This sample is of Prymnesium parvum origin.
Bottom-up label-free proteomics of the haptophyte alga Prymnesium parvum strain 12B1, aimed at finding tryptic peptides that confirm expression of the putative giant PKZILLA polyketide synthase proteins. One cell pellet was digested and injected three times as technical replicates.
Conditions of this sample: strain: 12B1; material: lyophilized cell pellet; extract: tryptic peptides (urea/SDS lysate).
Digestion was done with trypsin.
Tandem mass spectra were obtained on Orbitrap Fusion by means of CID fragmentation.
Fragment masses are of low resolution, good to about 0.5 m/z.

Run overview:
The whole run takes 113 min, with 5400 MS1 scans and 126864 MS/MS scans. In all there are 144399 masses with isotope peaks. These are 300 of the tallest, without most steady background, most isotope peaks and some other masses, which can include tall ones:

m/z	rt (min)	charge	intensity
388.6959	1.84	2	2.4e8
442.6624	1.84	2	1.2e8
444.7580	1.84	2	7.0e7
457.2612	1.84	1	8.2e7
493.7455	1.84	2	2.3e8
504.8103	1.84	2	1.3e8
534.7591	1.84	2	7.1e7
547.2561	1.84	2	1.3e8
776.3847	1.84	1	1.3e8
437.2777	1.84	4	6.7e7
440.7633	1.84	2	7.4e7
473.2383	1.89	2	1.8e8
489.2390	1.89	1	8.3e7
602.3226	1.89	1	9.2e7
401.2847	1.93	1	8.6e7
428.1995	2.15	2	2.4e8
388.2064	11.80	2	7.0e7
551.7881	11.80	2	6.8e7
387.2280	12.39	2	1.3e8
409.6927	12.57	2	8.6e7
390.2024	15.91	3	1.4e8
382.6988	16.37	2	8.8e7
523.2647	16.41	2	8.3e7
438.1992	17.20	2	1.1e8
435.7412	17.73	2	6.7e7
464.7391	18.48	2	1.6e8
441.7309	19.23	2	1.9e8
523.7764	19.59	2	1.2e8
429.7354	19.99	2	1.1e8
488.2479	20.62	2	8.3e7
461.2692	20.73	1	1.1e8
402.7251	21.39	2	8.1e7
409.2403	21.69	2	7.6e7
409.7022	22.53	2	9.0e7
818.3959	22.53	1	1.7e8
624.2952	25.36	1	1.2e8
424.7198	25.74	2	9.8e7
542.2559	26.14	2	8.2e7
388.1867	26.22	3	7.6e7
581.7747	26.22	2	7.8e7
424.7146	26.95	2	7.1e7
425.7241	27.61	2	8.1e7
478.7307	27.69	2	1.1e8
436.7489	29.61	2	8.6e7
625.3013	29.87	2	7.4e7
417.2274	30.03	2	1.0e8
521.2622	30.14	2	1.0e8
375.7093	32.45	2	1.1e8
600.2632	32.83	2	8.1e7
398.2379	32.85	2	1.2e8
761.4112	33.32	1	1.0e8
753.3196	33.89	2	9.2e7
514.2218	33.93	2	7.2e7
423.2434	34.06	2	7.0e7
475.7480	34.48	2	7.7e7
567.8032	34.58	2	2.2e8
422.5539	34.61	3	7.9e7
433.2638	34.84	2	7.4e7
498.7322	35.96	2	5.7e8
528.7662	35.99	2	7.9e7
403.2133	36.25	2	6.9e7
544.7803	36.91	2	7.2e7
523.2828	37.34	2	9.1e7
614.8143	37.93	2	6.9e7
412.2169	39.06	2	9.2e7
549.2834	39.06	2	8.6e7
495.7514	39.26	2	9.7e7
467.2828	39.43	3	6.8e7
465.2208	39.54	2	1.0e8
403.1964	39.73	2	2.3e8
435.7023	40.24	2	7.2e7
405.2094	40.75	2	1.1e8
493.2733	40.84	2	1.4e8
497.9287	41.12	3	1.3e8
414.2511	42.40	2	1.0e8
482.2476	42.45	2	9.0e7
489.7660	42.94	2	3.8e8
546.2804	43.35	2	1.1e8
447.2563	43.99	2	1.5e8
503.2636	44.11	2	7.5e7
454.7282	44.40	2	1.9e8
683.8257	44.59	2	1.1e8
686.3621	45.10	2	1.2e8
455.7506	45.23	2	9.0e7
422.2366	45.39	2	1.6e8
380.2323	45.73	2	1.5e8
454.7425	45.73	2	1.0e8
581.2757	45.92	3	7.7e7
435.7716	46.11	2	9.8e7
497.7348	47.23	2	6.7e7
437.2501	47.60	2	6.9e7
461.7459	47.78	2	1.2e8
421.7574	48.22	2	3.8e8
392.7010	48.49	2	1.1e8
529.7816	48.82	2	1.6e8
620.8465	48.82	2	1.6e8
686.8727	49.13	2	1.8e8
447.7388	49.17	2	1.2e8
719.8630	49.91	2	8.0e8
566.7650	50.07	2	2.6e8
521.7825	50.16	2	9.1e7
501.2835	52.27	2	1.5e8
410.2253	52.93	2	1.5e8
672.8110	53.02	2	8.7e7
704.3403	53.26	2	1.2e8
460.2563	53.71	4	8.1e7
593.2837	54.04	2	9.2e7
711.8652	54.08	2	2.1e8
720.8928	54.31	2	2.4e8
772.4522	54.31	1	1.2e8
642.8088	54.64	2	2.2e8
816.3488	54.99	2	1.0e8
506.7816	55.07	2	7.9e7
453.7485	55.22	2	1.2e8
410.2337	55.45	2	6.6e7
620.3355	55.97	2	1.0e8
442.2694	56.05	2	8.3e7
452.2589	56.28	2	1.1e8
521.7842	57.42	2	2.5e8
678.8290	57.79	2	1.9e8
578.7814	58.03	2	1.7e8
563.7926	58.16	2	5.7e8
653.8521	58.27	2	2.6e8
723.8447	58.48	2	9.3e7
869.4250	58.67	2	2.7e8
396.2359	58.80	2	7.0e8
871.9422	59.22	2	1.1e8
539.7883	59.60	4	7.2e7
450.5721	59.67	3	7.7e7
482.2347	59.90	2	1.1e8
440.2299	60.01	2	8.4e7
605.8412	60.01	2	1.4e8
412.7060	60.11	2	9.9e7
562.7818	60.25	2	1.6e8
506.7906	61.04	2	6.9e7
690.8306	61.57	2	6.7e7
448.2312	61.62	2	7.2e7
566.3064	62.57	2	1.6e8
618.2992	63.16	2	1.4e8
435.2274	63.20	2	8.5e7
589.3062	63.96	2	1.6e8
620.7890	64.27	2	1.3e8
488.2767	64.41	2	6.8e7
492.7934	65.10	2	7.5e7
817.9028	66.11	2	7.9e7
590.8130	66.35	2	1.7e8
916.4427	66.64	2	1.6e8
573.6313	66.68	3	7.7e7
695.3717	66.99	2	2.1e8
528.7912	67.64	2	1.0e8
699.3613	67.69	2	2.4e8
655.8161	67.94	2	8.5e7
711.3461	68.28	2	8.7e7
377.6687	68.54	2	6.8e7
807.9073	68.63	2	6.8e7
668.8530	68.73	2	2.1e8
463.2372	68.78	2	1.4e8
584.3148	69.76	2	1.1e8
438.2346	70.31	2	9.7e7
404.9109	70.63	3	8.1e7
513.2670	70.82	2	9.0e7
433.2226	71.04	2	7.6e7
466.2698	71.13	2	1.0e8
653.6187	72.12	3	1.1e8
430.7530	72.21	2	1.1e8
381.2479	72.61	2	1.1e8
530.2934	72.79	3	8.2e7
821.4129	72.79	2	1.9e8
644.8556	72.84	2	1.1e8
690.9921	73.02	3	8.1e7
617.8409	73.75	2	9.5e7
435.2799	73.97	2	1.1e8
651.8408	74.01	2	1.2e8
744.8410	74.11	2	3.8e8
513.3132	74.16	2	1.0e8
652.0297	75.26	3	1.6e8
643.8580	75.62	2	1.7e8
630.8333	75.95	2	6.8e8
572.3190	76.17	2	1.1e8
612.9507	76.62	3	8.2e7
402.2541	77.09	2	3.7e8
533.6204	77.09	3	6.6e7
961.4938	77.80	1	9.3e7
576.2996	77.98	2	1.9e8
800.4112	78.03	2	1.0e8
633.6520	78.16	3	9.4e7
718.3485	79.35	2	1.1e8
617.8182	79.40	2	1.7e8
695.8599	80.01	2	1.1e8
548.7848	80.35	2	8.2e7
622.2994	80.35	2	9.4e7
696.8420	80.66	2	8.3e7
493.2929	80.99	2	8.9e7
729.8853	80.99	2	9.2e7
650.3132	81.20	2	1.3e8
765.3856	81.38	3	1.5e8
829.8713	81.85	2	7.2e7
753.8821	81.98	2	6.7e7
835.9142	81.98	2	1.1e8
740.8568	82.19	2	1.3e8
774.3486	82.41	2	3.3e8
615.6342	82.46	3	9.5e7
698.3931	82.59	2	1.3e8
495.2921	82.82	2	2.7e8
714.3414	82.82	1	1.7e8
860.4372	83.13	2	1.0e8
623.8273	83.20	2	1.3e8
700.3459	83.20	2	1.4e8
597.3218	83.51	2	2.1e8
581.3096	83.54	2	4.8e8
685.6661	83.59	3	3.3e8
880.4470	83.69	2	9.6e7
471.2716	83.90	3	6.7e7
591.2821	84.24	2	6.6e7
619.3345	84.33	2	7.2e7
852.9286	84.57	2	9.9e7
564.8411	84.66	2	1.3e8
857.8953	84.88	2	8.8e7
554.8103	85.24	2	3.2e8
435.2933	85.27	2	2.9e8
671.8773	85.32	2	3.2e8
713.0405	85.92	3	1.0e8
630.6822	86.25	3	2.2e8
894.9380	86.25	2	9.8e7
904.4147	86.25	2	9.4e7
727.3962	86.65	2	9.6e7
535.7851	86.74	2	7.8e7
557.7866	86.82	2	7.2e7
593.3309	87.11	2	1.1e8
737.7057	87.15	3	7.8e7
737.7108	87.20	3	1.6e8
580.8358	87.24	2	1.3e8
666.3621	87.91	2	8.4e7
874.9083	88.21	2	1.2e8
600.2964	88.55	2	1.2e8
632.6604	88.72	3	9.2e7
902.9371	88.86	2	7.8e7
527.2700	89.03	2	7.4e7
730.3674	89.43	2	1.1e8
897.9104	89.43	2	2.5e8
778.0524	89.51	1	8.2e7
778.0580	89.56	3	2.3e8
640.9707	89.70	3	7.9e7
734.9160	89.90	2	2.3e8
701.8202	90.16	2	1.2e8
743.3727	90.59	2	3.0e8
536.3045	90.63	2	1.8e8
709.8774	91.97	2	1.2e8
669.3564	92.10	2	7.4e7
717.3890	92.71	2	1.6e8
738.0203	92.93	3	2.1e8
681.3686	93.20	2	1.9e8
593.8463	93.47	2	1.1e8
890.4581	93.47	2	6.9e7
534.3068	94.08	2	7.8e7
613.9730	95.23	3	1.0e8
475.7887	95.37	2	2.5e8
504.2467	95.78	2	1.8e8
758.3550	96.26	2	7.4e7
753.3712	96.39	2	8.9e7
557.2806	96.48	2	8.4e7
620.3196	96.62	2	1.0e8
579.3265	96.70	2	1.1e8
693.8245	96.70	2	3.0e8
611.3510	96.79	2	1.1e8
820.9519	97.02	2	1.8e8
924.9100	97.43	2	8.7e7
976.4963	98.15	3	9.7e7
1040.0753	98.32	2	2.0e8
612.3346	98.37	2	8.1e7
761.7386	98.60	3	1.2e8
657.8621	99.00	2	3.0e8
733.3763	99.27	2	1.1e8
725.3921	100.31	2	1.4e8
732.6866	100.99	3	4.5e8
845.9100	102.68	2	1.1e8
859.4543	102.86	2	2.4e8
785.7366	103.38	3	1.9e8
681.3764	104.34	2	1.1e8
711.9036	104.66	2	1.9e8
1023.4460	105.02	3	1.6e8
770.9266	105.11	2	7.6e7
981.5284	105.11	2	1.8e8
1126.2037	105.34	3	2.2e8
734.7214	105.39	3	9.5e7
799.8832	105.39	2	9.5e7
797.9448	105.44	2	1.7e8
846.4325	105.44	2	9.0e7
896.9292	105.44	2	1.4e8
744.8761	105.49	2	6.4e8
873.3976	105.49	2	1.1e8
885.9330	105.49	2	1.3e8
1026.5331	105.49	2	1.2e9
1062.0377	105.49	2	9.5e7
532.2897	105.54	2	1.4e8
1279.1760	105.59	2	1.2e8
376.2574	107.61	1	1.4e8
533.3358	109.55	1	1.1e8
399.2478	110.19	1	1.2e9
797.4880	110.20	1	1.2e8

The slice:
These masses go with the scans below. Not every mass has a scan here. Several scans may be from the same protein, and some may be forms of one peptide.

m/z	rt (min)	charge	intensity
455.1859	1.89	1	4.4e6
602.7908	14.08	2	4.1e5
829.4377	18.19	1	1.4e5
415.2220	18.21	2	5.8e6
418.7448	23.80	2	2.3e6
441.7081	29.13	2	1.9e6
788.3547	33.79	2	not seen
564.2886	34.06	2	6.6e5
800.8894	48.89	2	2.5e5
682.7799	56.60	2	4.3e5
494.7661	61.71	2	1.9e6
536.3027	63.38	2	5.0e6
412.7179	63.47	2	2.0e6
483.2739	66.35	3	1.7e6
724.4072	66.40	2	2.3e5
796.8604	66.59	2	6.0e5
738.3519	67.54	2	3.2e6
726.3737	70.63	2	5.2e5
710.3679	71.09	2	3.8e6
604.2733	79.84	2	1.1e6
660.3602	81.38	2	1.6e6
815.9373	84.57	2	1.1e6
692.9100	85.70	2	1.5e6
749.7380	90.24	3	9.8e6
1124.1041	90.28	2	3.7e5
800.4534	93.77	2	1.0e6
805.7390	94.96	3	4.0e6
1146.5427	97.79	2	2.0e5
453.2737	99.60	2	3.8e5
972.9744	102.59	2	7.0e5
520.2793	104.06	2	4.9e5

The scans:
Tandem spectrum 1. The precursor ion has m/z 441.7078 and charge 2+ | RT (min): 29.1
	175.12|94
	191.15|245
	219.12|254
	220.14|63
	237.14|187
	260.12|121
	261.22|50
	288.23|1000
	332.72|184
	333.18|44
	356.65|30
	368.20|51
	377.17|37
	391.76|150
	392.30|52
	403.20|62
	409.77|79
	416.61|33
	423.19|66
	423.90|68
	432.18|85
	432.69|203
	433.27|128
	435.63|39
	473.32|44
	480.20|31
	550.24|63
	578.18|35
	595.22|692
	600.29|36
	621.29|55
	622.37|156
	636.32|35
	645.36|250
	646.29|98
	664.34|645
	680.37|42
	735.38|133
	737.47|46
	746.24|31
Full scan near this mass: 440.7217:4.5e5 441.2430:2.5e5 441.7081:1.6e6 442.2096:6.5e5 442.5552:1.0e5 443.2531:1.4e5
Top hit: not identified

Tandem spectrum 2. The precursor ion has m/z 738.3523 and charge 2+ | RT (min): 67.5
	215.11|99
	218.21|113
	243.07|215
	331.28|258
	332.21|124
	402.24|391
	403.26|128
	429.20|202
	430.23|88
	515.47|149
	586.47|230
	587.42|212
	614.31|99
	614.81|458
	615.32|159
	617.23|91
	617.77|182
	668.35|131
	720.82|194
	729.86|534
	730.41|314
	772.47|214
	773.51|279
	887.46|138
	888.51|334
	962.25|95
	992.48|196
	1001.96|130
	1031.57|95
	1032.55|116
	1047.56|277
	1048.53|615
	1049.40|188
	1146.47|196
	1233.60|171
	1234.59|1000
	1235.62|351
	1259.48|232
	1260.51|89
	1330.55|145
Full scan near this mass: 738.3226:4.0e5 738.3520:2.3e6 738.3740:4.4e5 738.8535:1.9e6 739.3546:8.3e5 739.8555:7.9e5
Top hit: LEGEC[Carbamidomethyl]DGEALALAK
Posterior probability: 0.99
Interpreted peaks:
a2 215.11
y2 218.21
b2 243.07
y3 331.28
y4 402.24
y4 13C 403.26
b4 429.20
y5 515.47
y6 586.47
y12^2 617.77
y8 772.47
y9 887.46
y10 1047.56
y12 1233.60

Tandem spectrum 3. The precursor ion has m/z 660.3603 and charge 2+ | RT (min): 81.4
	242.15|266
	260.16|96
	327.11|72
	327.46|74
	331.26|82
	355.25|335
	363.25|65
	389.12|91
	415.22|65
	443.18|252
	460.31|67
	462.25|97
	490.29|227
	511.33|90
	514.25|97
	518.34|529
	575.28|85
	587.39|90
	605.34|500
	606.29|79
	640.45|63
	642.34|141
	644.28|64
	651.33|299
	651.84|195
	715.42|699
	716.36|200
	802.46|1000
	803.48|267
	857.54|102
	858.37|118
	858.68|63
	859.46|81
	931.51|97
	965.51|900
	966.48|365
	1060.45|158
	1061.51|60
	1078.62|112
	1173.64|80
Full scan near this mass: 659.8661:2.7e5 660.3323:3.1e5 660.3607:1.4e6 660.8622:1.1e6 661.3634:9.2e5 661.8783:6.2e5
Top hit: GLALYSGPTAELK
Posterior probability: 0.99
Interpreted peaks:
b3 242.15
y2 260.16
a4 327.11
b4 355.25
y3 389.12
y4-NH3 443.18
y4 460.31
a5 490.29
b5 518.34
y11^2 575.28
b6-H2O 587.39
b6 605.34
b6 13C 606.29
y6-H2O 640.45
b7-H2O 644.28
precursor-H2O^2 651.33
y7 715.42
y7 13C 716.36
y8 802.46
y8 13C 803.48
b10 931.51
y9 965.51
y9 13C 966.48
b11 1060.45
y10 1078.62
b12 1173.64

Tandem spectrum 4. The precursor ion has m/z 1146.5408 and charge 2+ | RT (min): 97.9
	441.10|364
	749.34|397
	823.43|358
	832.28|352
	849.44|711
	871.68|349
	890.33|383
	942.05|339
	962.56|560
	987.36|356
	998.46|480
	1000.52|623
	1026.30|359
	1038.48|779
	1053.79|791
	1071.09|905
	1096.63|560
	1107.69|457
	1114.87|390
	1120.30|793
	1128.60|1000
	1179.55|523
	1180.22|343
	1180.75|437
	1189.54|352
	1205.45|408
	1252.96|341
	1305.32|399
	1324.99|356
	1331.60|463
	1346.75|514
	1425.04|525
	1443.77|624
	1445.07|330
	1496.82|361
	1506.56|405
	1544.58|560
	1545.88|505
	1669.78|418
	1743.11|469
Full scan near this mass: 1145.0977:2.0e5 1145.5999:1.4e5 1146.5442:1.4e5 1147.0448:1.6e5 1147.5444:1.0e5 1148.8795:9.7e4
Top hit: ALYDSPTPELDQLPEPYESK
Posterior probability: 0.90
Interpreted peaks:
y14^2 823.43
y7 849.44
y8 962.56
y10 1205.45
b13 1443.77
b15 1669.78

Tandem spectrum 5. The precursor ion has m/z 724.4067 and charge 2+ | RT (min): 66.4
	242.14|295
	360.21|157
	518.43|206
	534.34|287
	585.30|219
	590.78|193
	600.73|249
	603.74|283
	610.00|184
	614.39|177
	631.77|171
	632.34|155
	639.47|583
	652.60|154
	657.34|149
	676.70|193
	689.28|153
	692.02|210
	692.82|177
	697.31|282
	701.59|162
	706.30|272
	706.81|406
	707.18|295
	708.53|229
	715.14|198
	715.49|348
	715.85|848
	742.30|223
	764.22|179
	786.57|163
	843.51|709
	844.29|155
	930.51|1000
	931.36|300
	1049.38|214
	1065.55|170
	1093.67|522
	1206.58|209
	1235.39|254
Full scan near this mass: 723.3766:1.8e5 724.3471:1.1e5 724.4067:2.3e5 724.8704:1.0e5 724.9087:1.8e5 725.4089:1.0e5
Relative to scan 3, this peptide measures about 128.09 Da heavier. The peaks in common include that scan's b3 and b5. Moved by the same mass, divided by the ion's charge: that scan's y7 to 843.51 (y8 here), y8 to 930.51 (y9 here), y9 to 1093.67 (y10 here), y10 to 1206.58 (y11 here), y11^2 to 639.47 (y12^2 here).
Top hit: GLALYSGPTAELKK
Posterior probability: 0.99
Interpreted peaks:
b3 242.14
b5 518.43
y11^2 603.74
y12^2 639.47
y6 689.28
precursor-H2O^2 715.85
y7 786.57
y8 843.51
y9 930.51
y10 1093.67
y11 1206.58

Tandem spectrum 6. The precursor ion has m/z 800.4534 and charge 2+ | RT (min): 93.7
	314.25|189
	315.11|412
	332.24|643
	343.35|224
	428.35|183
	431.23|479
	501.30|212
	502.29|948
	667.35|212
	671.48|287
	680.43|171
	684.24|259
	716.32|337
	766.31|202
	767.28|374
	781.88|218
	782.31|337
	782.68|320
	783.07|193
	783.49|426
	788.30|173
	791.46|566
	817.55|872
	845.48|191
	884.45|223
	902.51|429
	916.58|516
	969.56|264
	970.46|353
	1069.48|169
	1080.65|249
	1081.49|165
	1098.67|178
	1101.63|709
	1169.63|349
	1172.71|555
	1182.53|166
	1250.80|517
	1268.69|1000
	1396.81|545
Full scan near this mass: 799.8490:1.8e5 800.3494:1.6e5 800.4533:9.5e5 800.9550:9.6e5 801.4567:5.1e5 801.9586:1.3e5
Top hit: TAAALANAVTTLAVQGK
Posterior probability: 0.99
Interpreted peaks:
y3-H2O 314.25
b4 315.11
y3 332.24
b5 428.35
y4 431.23
y5 502.29
b8-NH3 667.35
b8 684.24
y7 716.32
b9 783.49
precursor-H2O^2 791.46
y8 817.55
b10 884.45
y9 916.58
y10-H2O 969.56
b12-H2O 1080.65
b12-H2O 13C 1081.49
b12 1098.67
y11 1101.63
b13 1169.63
y12 1172.71
b14 1268.69
b15 1396.81

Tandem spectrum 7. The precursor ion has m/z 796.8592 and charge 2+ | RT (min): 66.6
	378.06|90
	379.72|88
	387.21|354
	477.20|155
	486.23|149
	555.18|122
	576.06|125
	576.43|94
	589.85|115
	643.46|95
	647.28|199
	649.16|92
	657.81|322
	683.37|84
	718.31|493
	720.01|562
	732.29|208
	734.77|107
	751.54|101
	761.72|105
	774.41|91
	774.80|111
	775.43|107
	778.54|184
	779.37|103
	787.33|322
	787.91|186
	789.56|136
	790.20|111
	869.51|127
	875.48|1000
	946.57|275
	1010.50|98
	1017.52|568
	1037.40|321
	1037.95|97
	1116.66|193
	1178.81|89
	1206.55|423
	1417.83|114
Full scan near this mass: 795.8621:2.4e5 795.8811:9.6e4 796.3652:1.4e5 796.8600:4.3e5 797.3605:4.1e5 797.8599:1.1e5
Top hit: C[Carbamidomethyl]GC[Carbamidomethyl]VVAAPEYVPDR
Posterior probability: 0.99
Interpreted peaks:
b3 378.06
y3 387.21
b4 477.20
y4 486.23
b5 576.43
b6 647.28
b7 718.31
y6 778.54
y6 13C 779.37
precursor-H2O^2 787.91
y7 875.48
y8 946.57
y9 1017.52
y10 1116.66
b11 1206.55

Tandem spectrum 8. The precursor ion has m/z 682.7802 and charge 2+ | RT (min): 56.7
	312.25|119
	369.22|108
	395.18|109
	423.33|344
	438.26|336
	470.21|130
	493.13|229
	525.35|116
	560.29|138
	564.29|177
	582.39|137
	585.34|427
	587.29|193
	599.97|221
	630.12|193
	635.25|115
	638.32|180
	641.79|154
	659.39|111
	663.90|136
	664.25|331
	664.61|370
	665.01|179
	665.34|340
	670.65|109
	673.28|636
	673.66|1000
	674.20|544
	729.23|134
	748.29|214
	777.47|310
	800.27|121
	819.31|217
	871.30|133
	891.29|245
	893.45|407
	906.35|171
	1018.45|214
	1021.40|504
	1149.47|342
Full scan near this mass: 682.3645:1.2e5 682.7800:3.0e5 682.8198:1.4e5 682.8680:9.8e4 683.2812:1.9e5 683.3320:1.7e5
Top hit: TNQDSAYFMC[Carbamidomethyl]K
Posterior probability: 0.99
Interpreted peaks:
y3 438.26
y4 585.34
precursor-H2O^2 673.66
y5 748.29
y6 819.31
y7 906.35
y8 1021.40
y9 1149.47

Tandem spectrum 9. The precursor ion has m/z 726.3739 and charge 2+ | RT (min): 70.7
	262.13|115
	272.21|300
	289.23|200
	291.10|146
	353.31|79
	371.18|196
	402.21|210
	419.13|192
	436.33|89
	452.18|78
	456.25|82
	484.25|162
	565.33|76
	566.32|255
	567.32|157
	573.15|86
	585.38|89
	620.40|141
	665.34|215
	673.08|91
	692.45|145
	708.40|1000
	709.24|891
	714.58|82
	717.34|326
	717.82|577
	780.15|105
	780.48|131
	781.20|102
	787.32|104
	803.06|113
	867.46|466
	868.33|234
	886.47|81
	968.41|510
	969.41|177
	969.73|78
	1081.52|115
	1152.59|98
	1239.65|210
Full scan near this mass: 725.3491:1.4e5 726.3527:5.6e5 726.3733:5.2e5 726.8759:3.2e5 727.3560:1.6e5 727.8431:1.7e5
Top hit: VISALTSDVNYGGR
Posterior probability: 0.99
Interpreted peaks:
a3 272.21
y3 289.23
b4-H2O 353.31
b4 371.18
y4 452.18
a5 456.25
b5 484.25
y5 566.32
b6 585.38
y12^2 620.40
y6 665.34
precursor-H2O^2 717.82
y7 780.48
b8 787.32
y8 867.46
y8 13C 868.33
b9 886.47
y9 968.41
y9 13C 969.41
y10 1081.52
y11 1152.59
y12 1239.65

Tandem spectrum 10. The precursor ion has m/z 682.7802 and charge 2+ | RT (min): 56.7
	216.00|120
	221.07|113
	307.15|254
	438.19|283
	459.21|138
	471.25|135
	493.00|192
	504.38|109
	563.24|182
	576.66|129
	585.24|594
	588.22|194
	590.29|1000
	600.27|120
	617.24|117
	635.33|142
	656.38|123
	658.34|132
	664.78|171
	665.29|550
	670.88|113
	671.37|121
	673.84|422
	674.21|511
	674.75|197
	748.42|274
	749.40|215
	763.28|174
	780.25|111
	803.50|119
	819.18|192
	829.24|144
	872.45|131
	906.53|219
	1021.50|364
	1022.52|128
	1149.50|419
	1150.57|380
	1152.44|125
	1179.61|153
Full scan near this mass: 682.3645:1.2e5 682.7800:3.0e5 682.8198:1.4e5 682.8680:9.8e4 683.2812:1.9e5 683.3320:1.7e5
Same precursor as scan 8 and at about the same time. Recurring here: that scan's y3, y4, y5, y7, y8 and y9.
Top hit: TNQDSAYFMC[Carbamidomethyl]K
Posterior probability: 0.99
Interpreted peaks:
b2 216.00
y2 307.15
y3 438.19
b4 459.21
y4 585.24
b6-NH3 600.27
b6 617.24
precursor-H2O^2 674.21
y5 748.42
b7-NH3 763.28
b7 780.25
y7 906.53
y8 1021.50
y8 13C 1022.52
y9 1149.50
y9 13C 1150.57

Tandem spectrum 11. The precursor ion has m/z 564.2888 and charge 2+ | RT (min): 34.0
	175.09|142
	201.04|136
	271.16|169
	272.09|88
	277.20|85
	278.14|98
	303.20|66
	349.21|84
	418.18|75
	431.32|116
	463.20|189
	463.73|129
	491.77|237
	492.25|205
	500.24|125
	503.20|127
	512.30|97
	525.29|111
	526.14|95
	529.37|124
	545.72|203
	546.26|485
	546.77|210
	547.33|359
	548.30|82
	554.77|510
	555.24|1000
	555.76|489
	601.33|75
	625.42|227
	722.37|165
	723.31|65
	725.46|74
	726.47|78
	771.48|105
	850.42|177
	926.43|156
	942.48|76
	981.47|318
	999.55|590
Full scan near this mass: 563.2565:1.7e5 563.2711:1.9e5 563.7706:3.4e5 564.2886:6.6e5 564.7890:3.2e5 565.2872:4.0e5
Top hit: KGTTDIYAMK
Posterior probability: 0.99
Interpreted peaks:
y2 278.14
y3 349.21
y9^2 500.24
b5 503.20
y4 512.30
precursor-H2O^2 555.24
y5 625.42
y6-H2O 722.37
b8 850.42
y8 942.48
b9 981.47
y9 999.55

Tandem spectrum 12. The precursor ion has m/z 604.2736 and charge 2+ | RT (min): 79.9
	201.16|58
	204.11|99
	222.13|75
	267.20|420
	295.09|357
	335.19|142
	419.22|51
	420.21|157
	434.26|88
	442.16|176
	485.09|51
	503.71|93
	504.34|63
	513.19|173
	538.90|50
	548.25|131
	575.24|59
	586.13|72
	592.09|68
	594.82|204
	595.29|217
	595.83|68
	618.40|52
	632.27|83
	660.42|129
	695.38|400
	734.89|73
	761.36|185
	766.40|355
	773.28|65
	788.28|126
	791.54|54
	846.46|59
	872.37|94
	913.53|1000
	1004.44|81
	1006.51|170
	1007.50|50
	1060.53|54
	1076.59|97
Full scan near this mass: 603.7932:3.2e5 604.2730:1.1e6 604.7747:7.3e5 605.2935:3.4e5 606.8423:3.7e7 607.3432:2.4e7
Top hit: MYFAFQSEGK
Posterior probability: 0.99
Interpreted peaks:
y2 204.11
a2 267.20
b2 295.09
y4 420.21
b3 442.16
a4 485.09
b4 513.19
y9^2 538.90
y5 548.25
precursor-H2O^2 595.29
a5 632.27
b5 660.42
y6 695.38
y7 766.40
b6 788.28
y8 913.53
b8 1004.44
y9 1076.59

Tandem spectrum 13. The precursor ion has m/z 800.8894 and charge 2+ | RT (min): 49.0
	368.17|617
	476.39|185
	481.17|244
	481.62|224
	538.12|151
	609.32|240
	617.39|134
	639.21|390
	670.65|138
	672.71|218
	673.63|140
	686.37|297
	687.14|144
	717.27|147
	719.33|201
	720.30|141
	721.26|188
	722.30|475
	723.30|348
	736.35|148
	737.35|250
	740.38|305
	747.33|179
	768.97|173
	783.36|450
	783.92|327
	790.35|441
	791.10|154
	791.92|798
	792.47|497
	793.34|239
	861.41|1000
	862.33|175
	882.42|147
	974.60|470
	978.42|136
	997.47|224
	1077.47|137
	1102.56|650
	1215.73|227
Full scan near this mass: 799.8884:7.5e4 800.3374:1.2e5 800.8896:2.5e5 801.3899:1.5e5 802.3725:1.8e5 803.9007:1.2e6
Top hit: EQQIQIAADQEEAK
Posterior probability: 0.99
Interpreted peaks:
b3-H2O 368.17
y4 476.39
b4-H2O 481.17
b5-H2O 609.32
y6 719.33
b6-H2O 722.30
y13^2 736.35
b6 740.38
y7 790.35
precursor-H2O^2 791.92
y8 861.41
y8 13C 862.33
b8 882.42
y9 974.60
b9 997.47
y10 1102.56
y11 1215.73

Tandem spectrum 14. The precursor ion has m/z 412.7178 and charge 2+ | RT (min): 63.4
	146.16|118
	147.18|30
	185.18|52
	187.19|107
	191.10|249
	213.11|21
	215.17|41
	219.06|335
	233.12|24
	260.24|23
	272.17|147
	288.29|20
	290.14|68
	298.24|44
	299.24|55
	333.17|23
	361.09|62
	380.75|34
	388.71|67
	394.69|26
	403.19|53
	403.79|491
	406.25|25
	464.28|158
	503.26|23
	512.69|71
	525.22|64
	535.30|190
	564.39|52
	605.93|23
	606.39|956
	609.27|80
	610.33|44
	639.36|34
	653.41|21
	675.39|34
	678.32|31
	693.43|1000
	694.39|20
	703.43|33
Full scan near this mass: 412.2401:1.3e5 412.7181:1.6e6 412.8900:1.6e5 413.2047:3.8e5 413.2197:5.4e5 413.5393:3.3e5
Top hit: MSAAGFLK
Posterior probability: 0.99
Interpreted peaks:
a2 191.10
b2 219.06
y2 260.24
b3-H2O 272.17
b3 290.14
a4 333.17
b4 361.09
precursor-H2O^2 403.79
y4 464.28
y5 535.30
y6 606.39
y7-H2O 675.39
b7 678.32
y7 693.43
y7 13C 694.39

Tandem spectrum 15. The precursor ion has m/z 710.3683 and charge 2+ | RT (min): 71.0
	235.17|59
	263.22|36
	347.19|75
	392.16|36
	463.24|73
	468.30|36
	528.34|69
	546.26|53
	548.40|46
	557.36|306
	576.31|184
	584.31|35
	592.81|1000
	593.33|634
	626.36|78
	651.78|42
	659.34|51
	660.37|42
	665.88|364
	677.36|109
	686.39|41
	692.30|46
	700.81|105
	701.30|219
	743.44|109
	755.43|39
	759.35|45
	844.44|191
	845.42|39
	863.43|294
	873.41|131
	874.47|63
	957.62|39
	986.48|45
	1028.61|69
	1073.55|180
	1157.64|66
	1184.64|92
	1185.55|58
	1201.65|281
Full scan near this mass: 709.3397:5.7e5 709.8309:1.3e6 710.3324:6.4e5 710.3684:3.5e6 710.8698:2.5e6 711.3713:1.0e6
Top hit: VYEAITGEPLKEA
Posterior probability: 0.99
Interpreted peaks:
a2 235.17
b2 263.22
y3 347.19
b3 392.16
b4 463.24
a5 548.40
y5 557.36
b5 576.31
b6-H2O 659.34
b12^2 665.88
b6 677.36
y6 686.39
precursor-H2O^2 701.30
y7 743.44
y8 844.44
b8 863.43
y9 957.62
y10 1028.61
b10 1073.55
y11 1157.64
b11-NH3 1184.64
b11-NH3 13C 1185.55
b11 1201.65

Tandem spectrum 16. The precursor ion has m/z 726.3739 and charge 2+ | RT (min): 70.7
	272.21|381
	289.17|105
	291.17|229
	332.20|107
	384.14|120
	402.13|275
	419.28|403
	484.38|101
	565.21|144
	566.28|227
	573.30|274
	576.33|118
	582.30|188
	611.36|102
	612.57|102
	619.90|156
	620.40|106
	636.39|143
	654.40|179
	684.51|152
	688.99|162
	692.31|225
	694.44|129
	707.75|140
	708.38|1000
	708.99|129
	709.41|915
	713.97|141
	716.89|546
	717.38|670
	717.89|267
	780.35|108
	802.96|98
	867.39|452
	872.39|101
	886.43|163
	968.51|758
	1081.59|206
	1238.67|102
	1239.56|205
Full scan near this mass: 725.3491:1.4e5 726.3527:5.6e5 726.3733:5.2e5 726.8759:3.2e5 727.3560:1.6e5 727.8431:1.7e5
The same precursor as scan 9 and at about the same time. The peaks in common include scan 9's y3, y5, y7, y8, y9, y10, y12 and y12^2.
Top hit: VISALTSDVNYGGR
Posterior probability: 0.99
Interpreted peaks:
a3 272.21
y3 289.17
b5 484.38
y5 566.28
y12^2 620.40
b7-H2O 654.40
precursor-H2O^2 717.38
y7 780.35
y8 867.39
b9 886.43
y9 968.51
y10 1081.59
y12 1239.56

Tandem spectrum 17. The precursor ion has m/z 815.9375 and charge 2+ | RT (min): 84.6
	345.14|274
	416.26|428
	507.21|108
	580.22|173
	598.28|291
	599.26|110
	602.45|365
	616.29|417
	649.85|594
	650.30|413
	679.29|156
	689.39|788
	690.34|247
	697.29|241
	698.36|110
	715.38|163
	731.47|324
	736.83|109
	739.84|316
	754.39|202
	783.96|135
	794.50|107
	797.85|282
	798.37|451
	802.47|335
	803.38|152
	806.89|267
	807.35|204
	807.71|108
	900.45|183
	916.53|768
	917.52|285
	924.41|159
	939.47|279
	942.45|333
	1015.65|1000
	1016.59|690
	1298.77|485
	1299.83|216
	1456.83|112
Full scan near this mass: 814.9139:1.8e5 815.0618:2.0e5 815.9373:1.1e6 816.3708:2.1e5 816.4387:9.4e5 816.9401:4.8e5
Top hit: ASSSPSVVNISSVAGIR
Posterior probability: 0.99
Interpreted peaks:
y3 345.14
y4 416.26
b7-H2O 598.28
b7-H2O 13C 599.26
y6 602.45
b7 616.29
y13^2 649.85
y7 689.39
y7 13C 690.34
b8-H2O 697.29
b8-H2O 13C 698.36
b8 715.38
y15^2 736.83
y8 802.47
y8 13C 803.38
precursor-H2O^2 806.89
y9 916.53
y9 13C 917.52
b10-H2O 924.41
b10 942.45
y10 1015.65
y10 13C 1016.59
y13 1298.77
y13 13C 1299.83
b16 1456.83

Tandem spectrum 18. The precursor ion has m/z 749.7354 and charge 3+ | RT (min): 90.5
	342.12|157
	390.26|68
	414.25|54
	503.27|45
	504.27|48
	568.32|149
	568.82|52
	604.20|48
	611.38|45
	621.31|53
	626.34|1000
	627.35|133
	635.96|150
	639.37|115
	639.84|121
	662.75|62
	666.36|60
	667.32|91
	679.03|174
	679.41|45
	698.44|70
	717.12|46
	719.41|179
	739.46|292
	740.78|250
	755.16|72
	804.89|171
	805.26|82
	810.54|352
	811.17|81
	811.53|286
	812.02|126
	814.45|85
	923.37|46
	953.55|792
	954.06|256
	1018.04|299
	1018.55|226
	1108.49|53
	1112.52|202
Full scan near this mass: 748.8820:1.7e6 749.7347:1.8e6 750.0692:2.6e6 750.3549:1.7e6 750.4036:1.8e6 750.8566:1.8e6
Top hit: LVEPTVTDKEPDIAIPDGLPK
Posterior probability: 0.99
Interpreted peaks:
b3 342.12
y4 414.25
y11^2 568.32
a6 611.38
b6-H2O 621.31
y6 626.34
y6 13C 627.35
b6 639.37
b12^2 662.75
b13^2 719.41
y7 739.46
y15^2 804.89
y8 810.54
y18^2 953.55
y19^2 1018.04
b10 1112.52

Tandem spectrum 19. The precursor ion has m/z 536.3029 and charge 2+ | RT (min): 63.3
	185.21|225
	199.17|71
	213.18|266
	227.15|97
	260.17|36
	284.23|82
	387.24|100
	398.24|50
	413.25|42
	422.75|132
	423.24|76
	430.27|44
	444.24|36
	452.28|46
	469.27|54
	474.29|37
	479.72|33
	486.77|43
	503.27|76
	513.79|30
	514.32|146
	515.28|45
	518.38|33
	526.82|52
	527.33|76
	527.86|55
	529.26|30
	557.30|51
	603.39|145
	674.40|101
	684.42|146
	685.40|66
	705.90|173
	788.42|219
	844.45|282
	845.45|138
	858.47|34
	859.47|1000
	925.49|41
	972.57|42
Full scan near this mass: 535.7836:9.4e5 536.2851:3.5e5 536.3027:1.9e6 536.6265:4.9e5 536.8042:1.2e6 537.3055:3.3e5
Top hit: VLANAEDVLK
Posterior probability: 0.99
Interpreted peaks:
a2 185.21
b2 213.18
y2 260.17
b3 284.23
b4 398.24
y8^2 430.27
b5-NH3 452.28
b5 469.27
y4 474.29
y9^2 486.77
precursor-H2O^2 527.33
y5 603.39
y6 674.40
y7 788.42
y8 859.47
b9 925.49
y9 972.57

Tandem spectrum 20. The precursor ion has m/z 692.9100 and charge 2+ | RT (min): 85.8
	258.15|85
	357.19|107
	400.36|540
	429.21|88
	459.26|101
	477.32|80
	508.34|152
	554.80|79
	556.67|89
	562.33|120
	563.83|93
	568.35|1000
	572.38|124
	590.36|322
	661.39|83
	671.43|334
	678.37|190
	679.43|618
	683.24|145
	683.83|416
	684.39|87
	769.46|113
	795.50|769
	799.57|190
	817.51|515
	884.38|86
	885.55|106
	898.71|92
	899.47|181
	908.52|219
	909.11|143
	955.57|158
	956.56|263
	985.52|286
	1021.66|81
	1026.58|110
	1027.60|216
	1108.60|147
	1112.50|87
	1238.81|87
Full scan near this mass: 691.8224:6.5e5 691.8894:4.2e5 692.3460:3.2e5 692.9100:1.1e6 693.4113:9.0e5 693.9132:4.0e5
Top hit: LYSLLVQPAPGVK
Posterior probability: 0.99
Interpreted peaks:
y4 400.36
b4-H2O 459.26
b4 477.32
y11^2 554.80
a5 562.33
y6 568.35
b5-H2O 572.38
b5 590.36
a6 661.39
b6-H2O 671.43
y7-H2O 678.37
y7-NH3 679.43
precursor-H2O^2 683.83
y8 795.50
b7-H2O 799.57
b7 817.51
y9 908.52
b9 985.52
y10 1021.66
y11 1108.60
b12 1238.81

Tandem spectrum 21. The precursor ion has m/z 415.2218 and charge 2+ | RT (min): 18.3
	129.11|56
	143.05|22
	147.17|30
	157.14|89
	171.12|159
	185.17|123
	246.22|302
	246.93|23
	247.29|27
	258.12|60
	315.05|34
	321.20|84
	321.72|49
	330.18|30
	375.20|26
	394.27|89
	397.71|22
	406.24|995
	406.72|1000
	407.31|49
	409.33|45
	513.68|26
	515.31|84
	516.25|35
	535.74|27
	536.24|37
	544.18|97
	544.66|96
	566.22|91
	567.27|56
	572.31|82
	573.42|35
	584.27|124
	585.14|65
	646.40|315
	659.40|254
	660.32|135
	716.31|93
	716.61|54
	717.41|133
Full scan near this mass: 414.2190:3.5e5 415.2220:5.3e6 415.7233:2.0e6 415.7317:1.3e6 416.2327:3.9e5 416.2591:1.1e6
Top hit: LGSGPGDVK
Posterior probability: 0.99
Interpreted peaks:
y1-H2O 129.11
a2 143.05
y1 147.17
b2 171.12
y2 246.22
b3 258.12
b4 315.05
y7-H2O^2 321.20
y7^2 330.18
b5-H2O 394.27
precursor-H2O^2 406.72
y5 515.31
y5 13C 516.25
b7-H2O 566.22
y6 572.31
y6 13C 573.42
b7 584.27
y7 659.40
y7 13C 660.32
y8 716.31

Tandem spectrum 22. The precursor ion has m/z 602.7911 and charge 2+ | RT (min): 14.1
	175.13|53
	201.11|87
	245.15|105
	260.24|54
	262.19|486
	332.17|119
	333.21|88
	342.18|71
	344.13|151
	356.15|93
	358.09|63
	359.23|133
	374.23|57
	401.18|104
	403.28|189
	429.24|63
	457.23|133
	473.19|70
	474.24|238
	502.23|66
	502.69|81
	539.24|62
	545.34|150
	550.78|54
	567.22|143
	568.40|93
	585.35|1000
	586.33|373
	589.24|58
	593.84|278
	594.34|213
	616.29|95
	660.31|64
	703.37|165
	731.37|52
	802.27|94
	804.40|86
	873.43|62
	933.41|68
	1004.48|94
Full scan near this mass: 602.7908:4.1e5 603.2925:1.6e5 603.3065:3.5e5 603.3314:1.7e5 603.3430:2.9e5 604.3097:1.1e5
Top hit: AEAETSAAAANAK
Posterior probability: 0.99
Interpreted peaks:
b2 201.11
y3 332.17
b4 401.18
y4 403.28
y5-NH3 457.23
y5 474.24
b5 502.23
y11^2 502.69
y6 545.34
y12^2 567.22
b6 589.24
precursor-H2O^2 593.84
y7 616.29
b7 660.31
y8 703.37
b8 731.37
b9 802.27
y9 804.40
b10 873.43
y10 933.41
y11 1004.48

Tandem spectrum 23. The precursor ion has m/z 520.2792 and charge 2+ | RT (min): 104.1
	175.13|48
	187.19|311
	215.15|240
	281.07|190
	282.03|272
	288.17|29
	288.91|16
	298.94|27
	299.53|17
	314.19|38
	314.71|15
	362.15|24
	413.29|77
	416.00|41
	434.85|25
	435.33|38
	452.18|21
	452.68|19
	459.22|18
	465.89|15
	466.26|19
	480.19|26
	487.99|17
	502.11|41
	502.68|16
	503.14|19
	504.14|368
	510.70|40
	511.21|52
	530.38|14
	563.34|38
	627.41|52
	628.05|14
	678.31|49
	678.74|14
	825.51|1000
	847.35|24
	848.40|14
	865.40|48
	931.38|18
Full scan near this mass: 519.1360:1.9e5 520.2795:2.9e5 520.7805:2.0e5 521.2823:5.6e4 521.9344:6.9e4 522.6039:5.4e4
Top hit: TIFDQFLR
Posterior probability: 0.99
Interpreted peaks:
y1 175.13
a2 187.19
b2 215.15
y4^2 282.03
y2 288.17
b3 362.15
y6^2 413.29
y3 435.33
b4-H2O 459.22
precursor-H2O^2 511.21
y4 563.34
y5 678.31
y6 825.51
b7-H2O 847.35
b7 865.40

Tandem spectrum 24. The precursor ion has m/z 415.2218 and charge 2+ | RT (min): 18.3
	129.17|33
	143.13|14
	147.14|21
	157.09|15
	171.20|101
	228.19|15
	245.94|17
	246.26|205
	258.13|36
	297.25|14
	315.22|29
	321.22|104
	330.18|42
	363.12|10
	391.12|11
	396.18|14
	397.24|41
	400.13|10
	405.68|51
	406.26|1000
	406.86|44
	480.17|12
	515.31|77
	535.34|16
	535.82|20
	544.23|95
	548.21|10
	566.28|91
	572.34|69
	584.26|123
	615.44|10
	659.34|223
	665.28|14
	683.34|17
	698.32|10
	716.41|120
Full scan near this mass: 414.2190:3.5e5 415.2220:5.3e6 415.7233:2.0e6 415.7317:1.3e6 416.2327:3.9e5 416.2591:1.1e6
The same precursor as scan 21 and at about the same time. Recurring here: scan 21's b7, y1, y2, y5, y6, y7, y7^2 and y8.
Top hit: LGSGPGDVK
Posterior probability: 0.99
Interpreted peaks:
y1-H2O 129.17
y1 147.14
b2 171.20
y2 246.26
b3 258.13
b4 315.22
y7-H2O^2 321.22
y7^2 330.18
precursor-H2O^2 406.26
y5 515.31
b7-H2O 566.28
y6 572.34
b7 584.26
y7 659.34
b8 683.34
y8 716.41

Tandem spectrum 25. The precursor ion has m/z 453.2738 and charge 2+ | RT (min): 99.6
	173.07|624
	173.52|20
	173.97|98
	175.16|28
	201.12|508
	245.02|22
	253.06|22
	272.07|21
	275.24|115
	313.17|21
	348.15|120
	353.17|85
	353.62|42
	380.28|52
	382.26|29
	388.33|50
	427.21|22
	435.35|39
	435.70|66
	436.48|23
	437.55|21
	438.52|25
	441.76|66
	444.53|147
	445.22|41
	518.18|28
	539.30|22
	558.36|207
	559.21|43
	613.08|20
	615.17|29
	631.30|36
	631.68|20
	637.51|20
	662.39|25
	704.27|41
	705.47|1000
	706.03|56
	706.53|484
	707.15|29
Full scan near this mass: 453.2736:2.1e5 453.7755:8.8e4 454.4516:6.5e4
Top hit: SLFGLLGAK
Posterior probability: 0.95
Interpreted peaks:
a2 173.07
b2 201.12
y3 275.24
b3 348.15
y7^2 353.17
y4 388.33
precursor-H2O^2 444.53
y6 558.36
y6 13C 559.21
b6 631.30
y7 705.47

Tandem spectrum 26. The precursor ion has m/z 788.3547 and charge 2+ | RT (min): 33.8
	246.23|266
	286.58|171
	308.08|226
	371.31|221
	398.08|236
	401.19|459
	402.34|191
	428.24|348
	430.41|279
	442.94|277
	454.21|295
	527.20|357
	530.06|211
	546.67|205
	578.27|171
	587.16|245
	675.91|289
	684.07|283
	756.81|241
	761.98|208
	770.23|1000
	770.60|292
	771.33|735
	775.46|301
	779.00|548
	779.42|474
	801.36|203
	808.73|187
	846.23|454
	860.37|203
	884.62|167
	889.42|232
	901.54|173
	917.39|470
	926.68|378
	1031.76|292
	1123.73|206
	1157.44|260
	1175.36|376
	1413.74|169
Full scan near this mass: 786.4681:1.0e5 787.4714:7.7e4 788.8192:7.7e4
Top hit: AQAEC[Carbamidomethyl]VAASTGEPER
Posterior probability: 0.90
Interpreted peaks:
y3 401.19
y4 530.06
y5 587.16
y7 775.46
precursor-H2O^2 779.00
b8 801.36
y8 846.23
a9 860.37
y9 917.39
b12-H2O 1157.44
b12 1175.36

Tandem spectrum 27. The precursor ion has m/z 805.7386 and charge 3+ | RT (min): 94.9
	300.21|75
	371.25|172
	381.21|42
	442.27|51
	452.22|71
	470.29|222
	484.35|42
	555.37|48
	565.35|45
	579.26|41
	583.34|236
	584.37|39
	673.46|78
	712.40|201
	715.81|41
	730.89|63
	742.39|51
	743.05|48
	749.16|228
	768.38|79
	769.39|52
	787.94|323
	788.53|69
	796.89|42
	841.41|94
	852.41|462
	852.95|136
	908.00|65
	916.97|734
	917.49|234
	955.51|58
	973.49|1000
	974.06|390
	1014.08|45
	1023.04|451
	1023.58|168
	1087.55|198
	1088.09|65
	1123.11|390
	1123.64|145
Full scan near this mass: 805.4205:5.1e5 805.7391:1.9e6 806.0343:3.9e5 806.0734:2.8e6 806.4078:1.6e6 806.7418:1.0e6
Top hit: AVAEVLEENDGYQLLDRPIDR
Posterior probability: 0.99
Interpreted peaks:
b4 371.25
a5 442.27
b5-H2O 452.22
b5 470.29
b6-H2O 565.35
b6 583.34
b6 13C 584.37
y11^2 673.46
b7 712.40
y12^2 730.89
y19^3 749.16
y13^2 787.94
b8 841.41
y14^2 852.41
y15-H2O^2 908.00
y15^2 916.97
b9 955.51
y16^2 973.49
y17-H2O^2 1014.08
y17^2 1023.04
y18^2 1087.55
y19^2 1123.11

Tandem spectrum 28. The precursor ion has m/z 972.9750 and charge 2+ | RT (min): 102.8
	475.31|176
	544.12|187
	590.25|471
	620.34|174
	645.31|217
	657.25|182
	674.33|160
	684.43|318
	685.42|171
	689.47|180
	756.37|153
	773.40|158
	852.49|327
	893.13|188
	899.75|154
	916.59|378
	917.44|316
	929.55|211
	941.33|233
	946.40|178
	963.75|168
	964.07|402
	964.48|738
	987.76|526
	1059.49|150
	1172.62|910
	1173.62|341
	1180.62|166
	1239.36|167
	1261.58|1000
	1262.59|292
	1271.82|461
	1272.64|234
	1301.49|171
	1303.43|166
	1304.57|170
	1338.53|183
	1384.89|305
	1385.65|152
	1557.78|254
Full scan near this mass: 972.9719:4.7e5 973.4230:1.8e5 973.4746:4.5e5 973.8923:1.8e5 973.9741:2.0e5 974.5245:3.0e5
Top hit: QSDDDIVNAANLVDTLNK
Posterior probability: 0.90
Interpreted peaks:
y4 475.31
b5-NH3 544.12
y5 590.25
b6-NH3 657.25
b6 674.33
y6 689.47
b7-NH3 756.37
b7 773.40
y8 916.59
b9-NH3 941.33
precursor-H2O^2 964.07
y9 987.76
y11 1172.62
y11 13C 1173.62
y12 1271.82
y12 13C 1272.64
y13 1384.89

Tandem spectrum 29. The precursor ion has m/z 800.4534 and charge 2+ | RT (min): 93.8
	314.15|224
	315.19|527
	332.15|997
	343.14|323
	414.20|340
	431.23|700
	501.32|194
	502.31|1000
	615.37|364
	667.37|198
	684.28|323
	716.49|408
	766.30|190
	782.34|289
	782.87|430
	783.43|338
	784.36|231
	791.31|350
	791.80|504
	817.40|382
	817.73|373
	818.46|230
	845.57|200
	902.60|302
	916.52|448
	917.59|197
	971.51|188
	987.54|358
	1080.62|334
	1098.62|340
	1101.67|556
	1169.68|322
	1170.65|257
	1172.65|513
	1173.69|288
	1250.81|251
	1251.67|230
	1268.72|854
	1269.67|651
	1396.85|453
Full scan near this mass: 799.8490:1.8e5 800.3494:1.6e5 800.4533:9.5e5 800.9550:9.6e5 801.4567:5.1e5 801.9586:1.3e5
The same precursor as scan 6 and at about the same time. The peaks in common include scan 6's y3, y4, y5, y7, y8, y9, y11 and y12.
Top hit: TAAALANAVTTLAVQGK
Posterior probability: 0.99
Interpreted peaks:
y3-H2O 314.15
b4 315.19
y3 332.15
y4 431.23
y5 502.31
y6 615.37
b8-NH3 667.37
b8 684.28
y7 716.49
b9-NH3 766.30
b9 783.43
precursor-H2O^2 791.80
y8 817.40
y9 916.52
y9 13C 917.59
y10 987.54
b12-H2O 1080.62
b12 1098.62
y11 1101.67
b13 1169.68
b13 13C 1170.65
y12 1172.65
y12 13C 1173.69
b14-H2O 1250.81
b14 1268.72
b14 13C 1269.67
b15 1396.85

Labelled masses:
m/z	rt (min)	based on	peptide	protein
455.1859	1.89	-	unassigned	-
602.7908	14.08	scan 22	AEAETSAAAANAK	Dynein heavy chain (A0AB34J026)
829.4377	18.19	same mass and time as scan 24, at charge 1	LGSGPGDVK	Non-specific serine/threonine protein kinase (A0AB34J709)
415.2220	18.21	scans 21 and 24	LGSGPGDVK	Non-specific serine/threonine protein kinase (A0AB34J709)
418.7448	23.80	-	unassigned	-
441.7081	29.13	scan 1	unassigned	-
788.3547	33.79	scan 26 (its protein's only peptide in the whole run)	AQAEC[Carbamidomethyl]VAASTGEPER	Thioredoxin domain-containing protein (A0AB34JQP1) (rests on one peptide)
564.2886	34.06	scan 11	KGTTDIYAMK	Non-specific serine/threonine protein kinase (A0AB34J709)
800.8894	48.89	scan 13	EQQIQIAADQEEAK	Dynein heavy chain (A0AB34J026)
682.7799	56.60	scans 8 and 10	TNQDSAYFMC[Carbamidomethyl]K	Tropinone reductase (A0AB34JQ46)
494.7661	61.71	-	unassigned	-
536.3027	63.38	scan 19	VLANAEDVLK	Rab GDP dissociation inhibitor (A0AB34J913)
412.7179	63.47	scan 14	MSAAGFLK	Rab GDP dissociation inhibitor (A0AB34J913)
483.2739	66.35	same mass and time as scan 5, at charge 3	GLALYSGPTAELKK	Rab GDP dissociation inhibitor (A0AB34J913)
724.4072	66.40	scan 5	GLALYSGPTAELKK	Rab GDP dissociation inhibitor (A0AB34J913)
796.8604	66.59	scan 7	C[Carbamidomethyl]GC[Carbamidomethyl]VVAAPEYVPDR	Rab GDP dissociation inhibitor (A0AB34J913)
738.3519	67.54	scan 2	LEGEC[Carbamidomethyl]DGEALALAK	Rab GDP dissociation inhibitor (A0AB34J913)
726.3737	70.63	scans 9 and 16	VISALTSDVNYGGR	Dynein heavy chain (A0AB34J026)
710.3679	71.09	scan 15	VYEAITGEPLKEA	Rab GDP dissociation inhibitor (A0AB34J913)
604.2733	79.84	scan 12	MYFAFQSEGK	Non-specific serine/threonine protein kinase (A0AB34J709)
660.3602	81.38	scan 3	GLALYSGPTAELK	Rab GDP dissociation inhibitor (A0AB34J913)
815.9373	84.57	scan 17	ASSSPSVVNISSVAGIR	Tropinone reductase (A0AB34JQ46)
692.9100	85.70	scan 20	LYSLLVQPAPGVK	PX domain-containing protein (A0AB34IV09)
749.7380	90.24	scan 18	LVEPTVTDKEPDIAIPDGLPK	Non-specific serine/threonine protein kinase (A0AB34J709)
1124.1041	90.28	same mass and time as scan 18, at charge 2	LVEPTVTDKEPDIAIPDGLPK	Non-specific serine/threonine protein kinase (A0AB34J709)
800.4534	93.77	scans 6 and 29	TAAALANAVTTLAVQGK	PX domain-containing protein (A0AB34IV09)
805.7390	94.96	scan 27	AVAEVLEENDGYQLLDRPIDR	Rab GDP dissociation inhibitor (A0AB34J913)
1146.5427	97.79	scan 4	ALYDSPTPELDQLPEPYESK	Dynein heavy chain (A0AB34J026)
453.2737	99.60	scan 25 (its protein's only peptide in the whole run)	SLFGLLGAK	Uncharacterized protein (A0AB34J9V0) (rests on one peptide)
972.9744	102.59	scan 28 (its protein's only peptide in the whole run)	QSDDDIVNAANLVDTLNK	Uncharacterized protein (A0AB34JN90) (rests on one peptide)
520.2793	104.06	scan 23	TIFDQFLR	Dynein heavy chain (A0AB34J026)

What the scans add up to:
- Scans 2, 3, 5, 7, 14, 15, 19 and 27: 8 peptides of Rab GDP dissociation inhibitor (AB1Y20_003888, A0AB34J913). These scans cover residues 158-167, 212-219, 234-247, 288-308, 329-342, 409-422 and 480-492 of its 492 residues.
- Scans 4, 9, 13, 16, 22 and 23: 5 peptides of Dynein heavy chain (AB1Y20_006588, A0AB34J026). These scans cover residues 1937-1944, 2666-2679, 2683-2695, 3402-3421 and 3674-3687 of its 4067 residues.
- Scans 6, 20 and 29: 2 peptides of PX domain-containing protein (AB1Y20_007886, A0AB34IV09). These scans cover residues 176-188 and 231-247 of its 260 residues.
- Scans 8, 10 and 17: 2 peptides of Tropinone reductase (AB1Y20_018945, A0AB34JQ46). These scans cover residues 117-127 and 135-151 of its 270 residues.
- Scans 11, 12, 18, 21 and 24: 4 peptides of Non-specific serine/threonine protein kinase (AB1Y20_003527, A0AB34J709). These scans cover residues 62-82, 108-117, 151-160 and 329-337 of its 414 residues.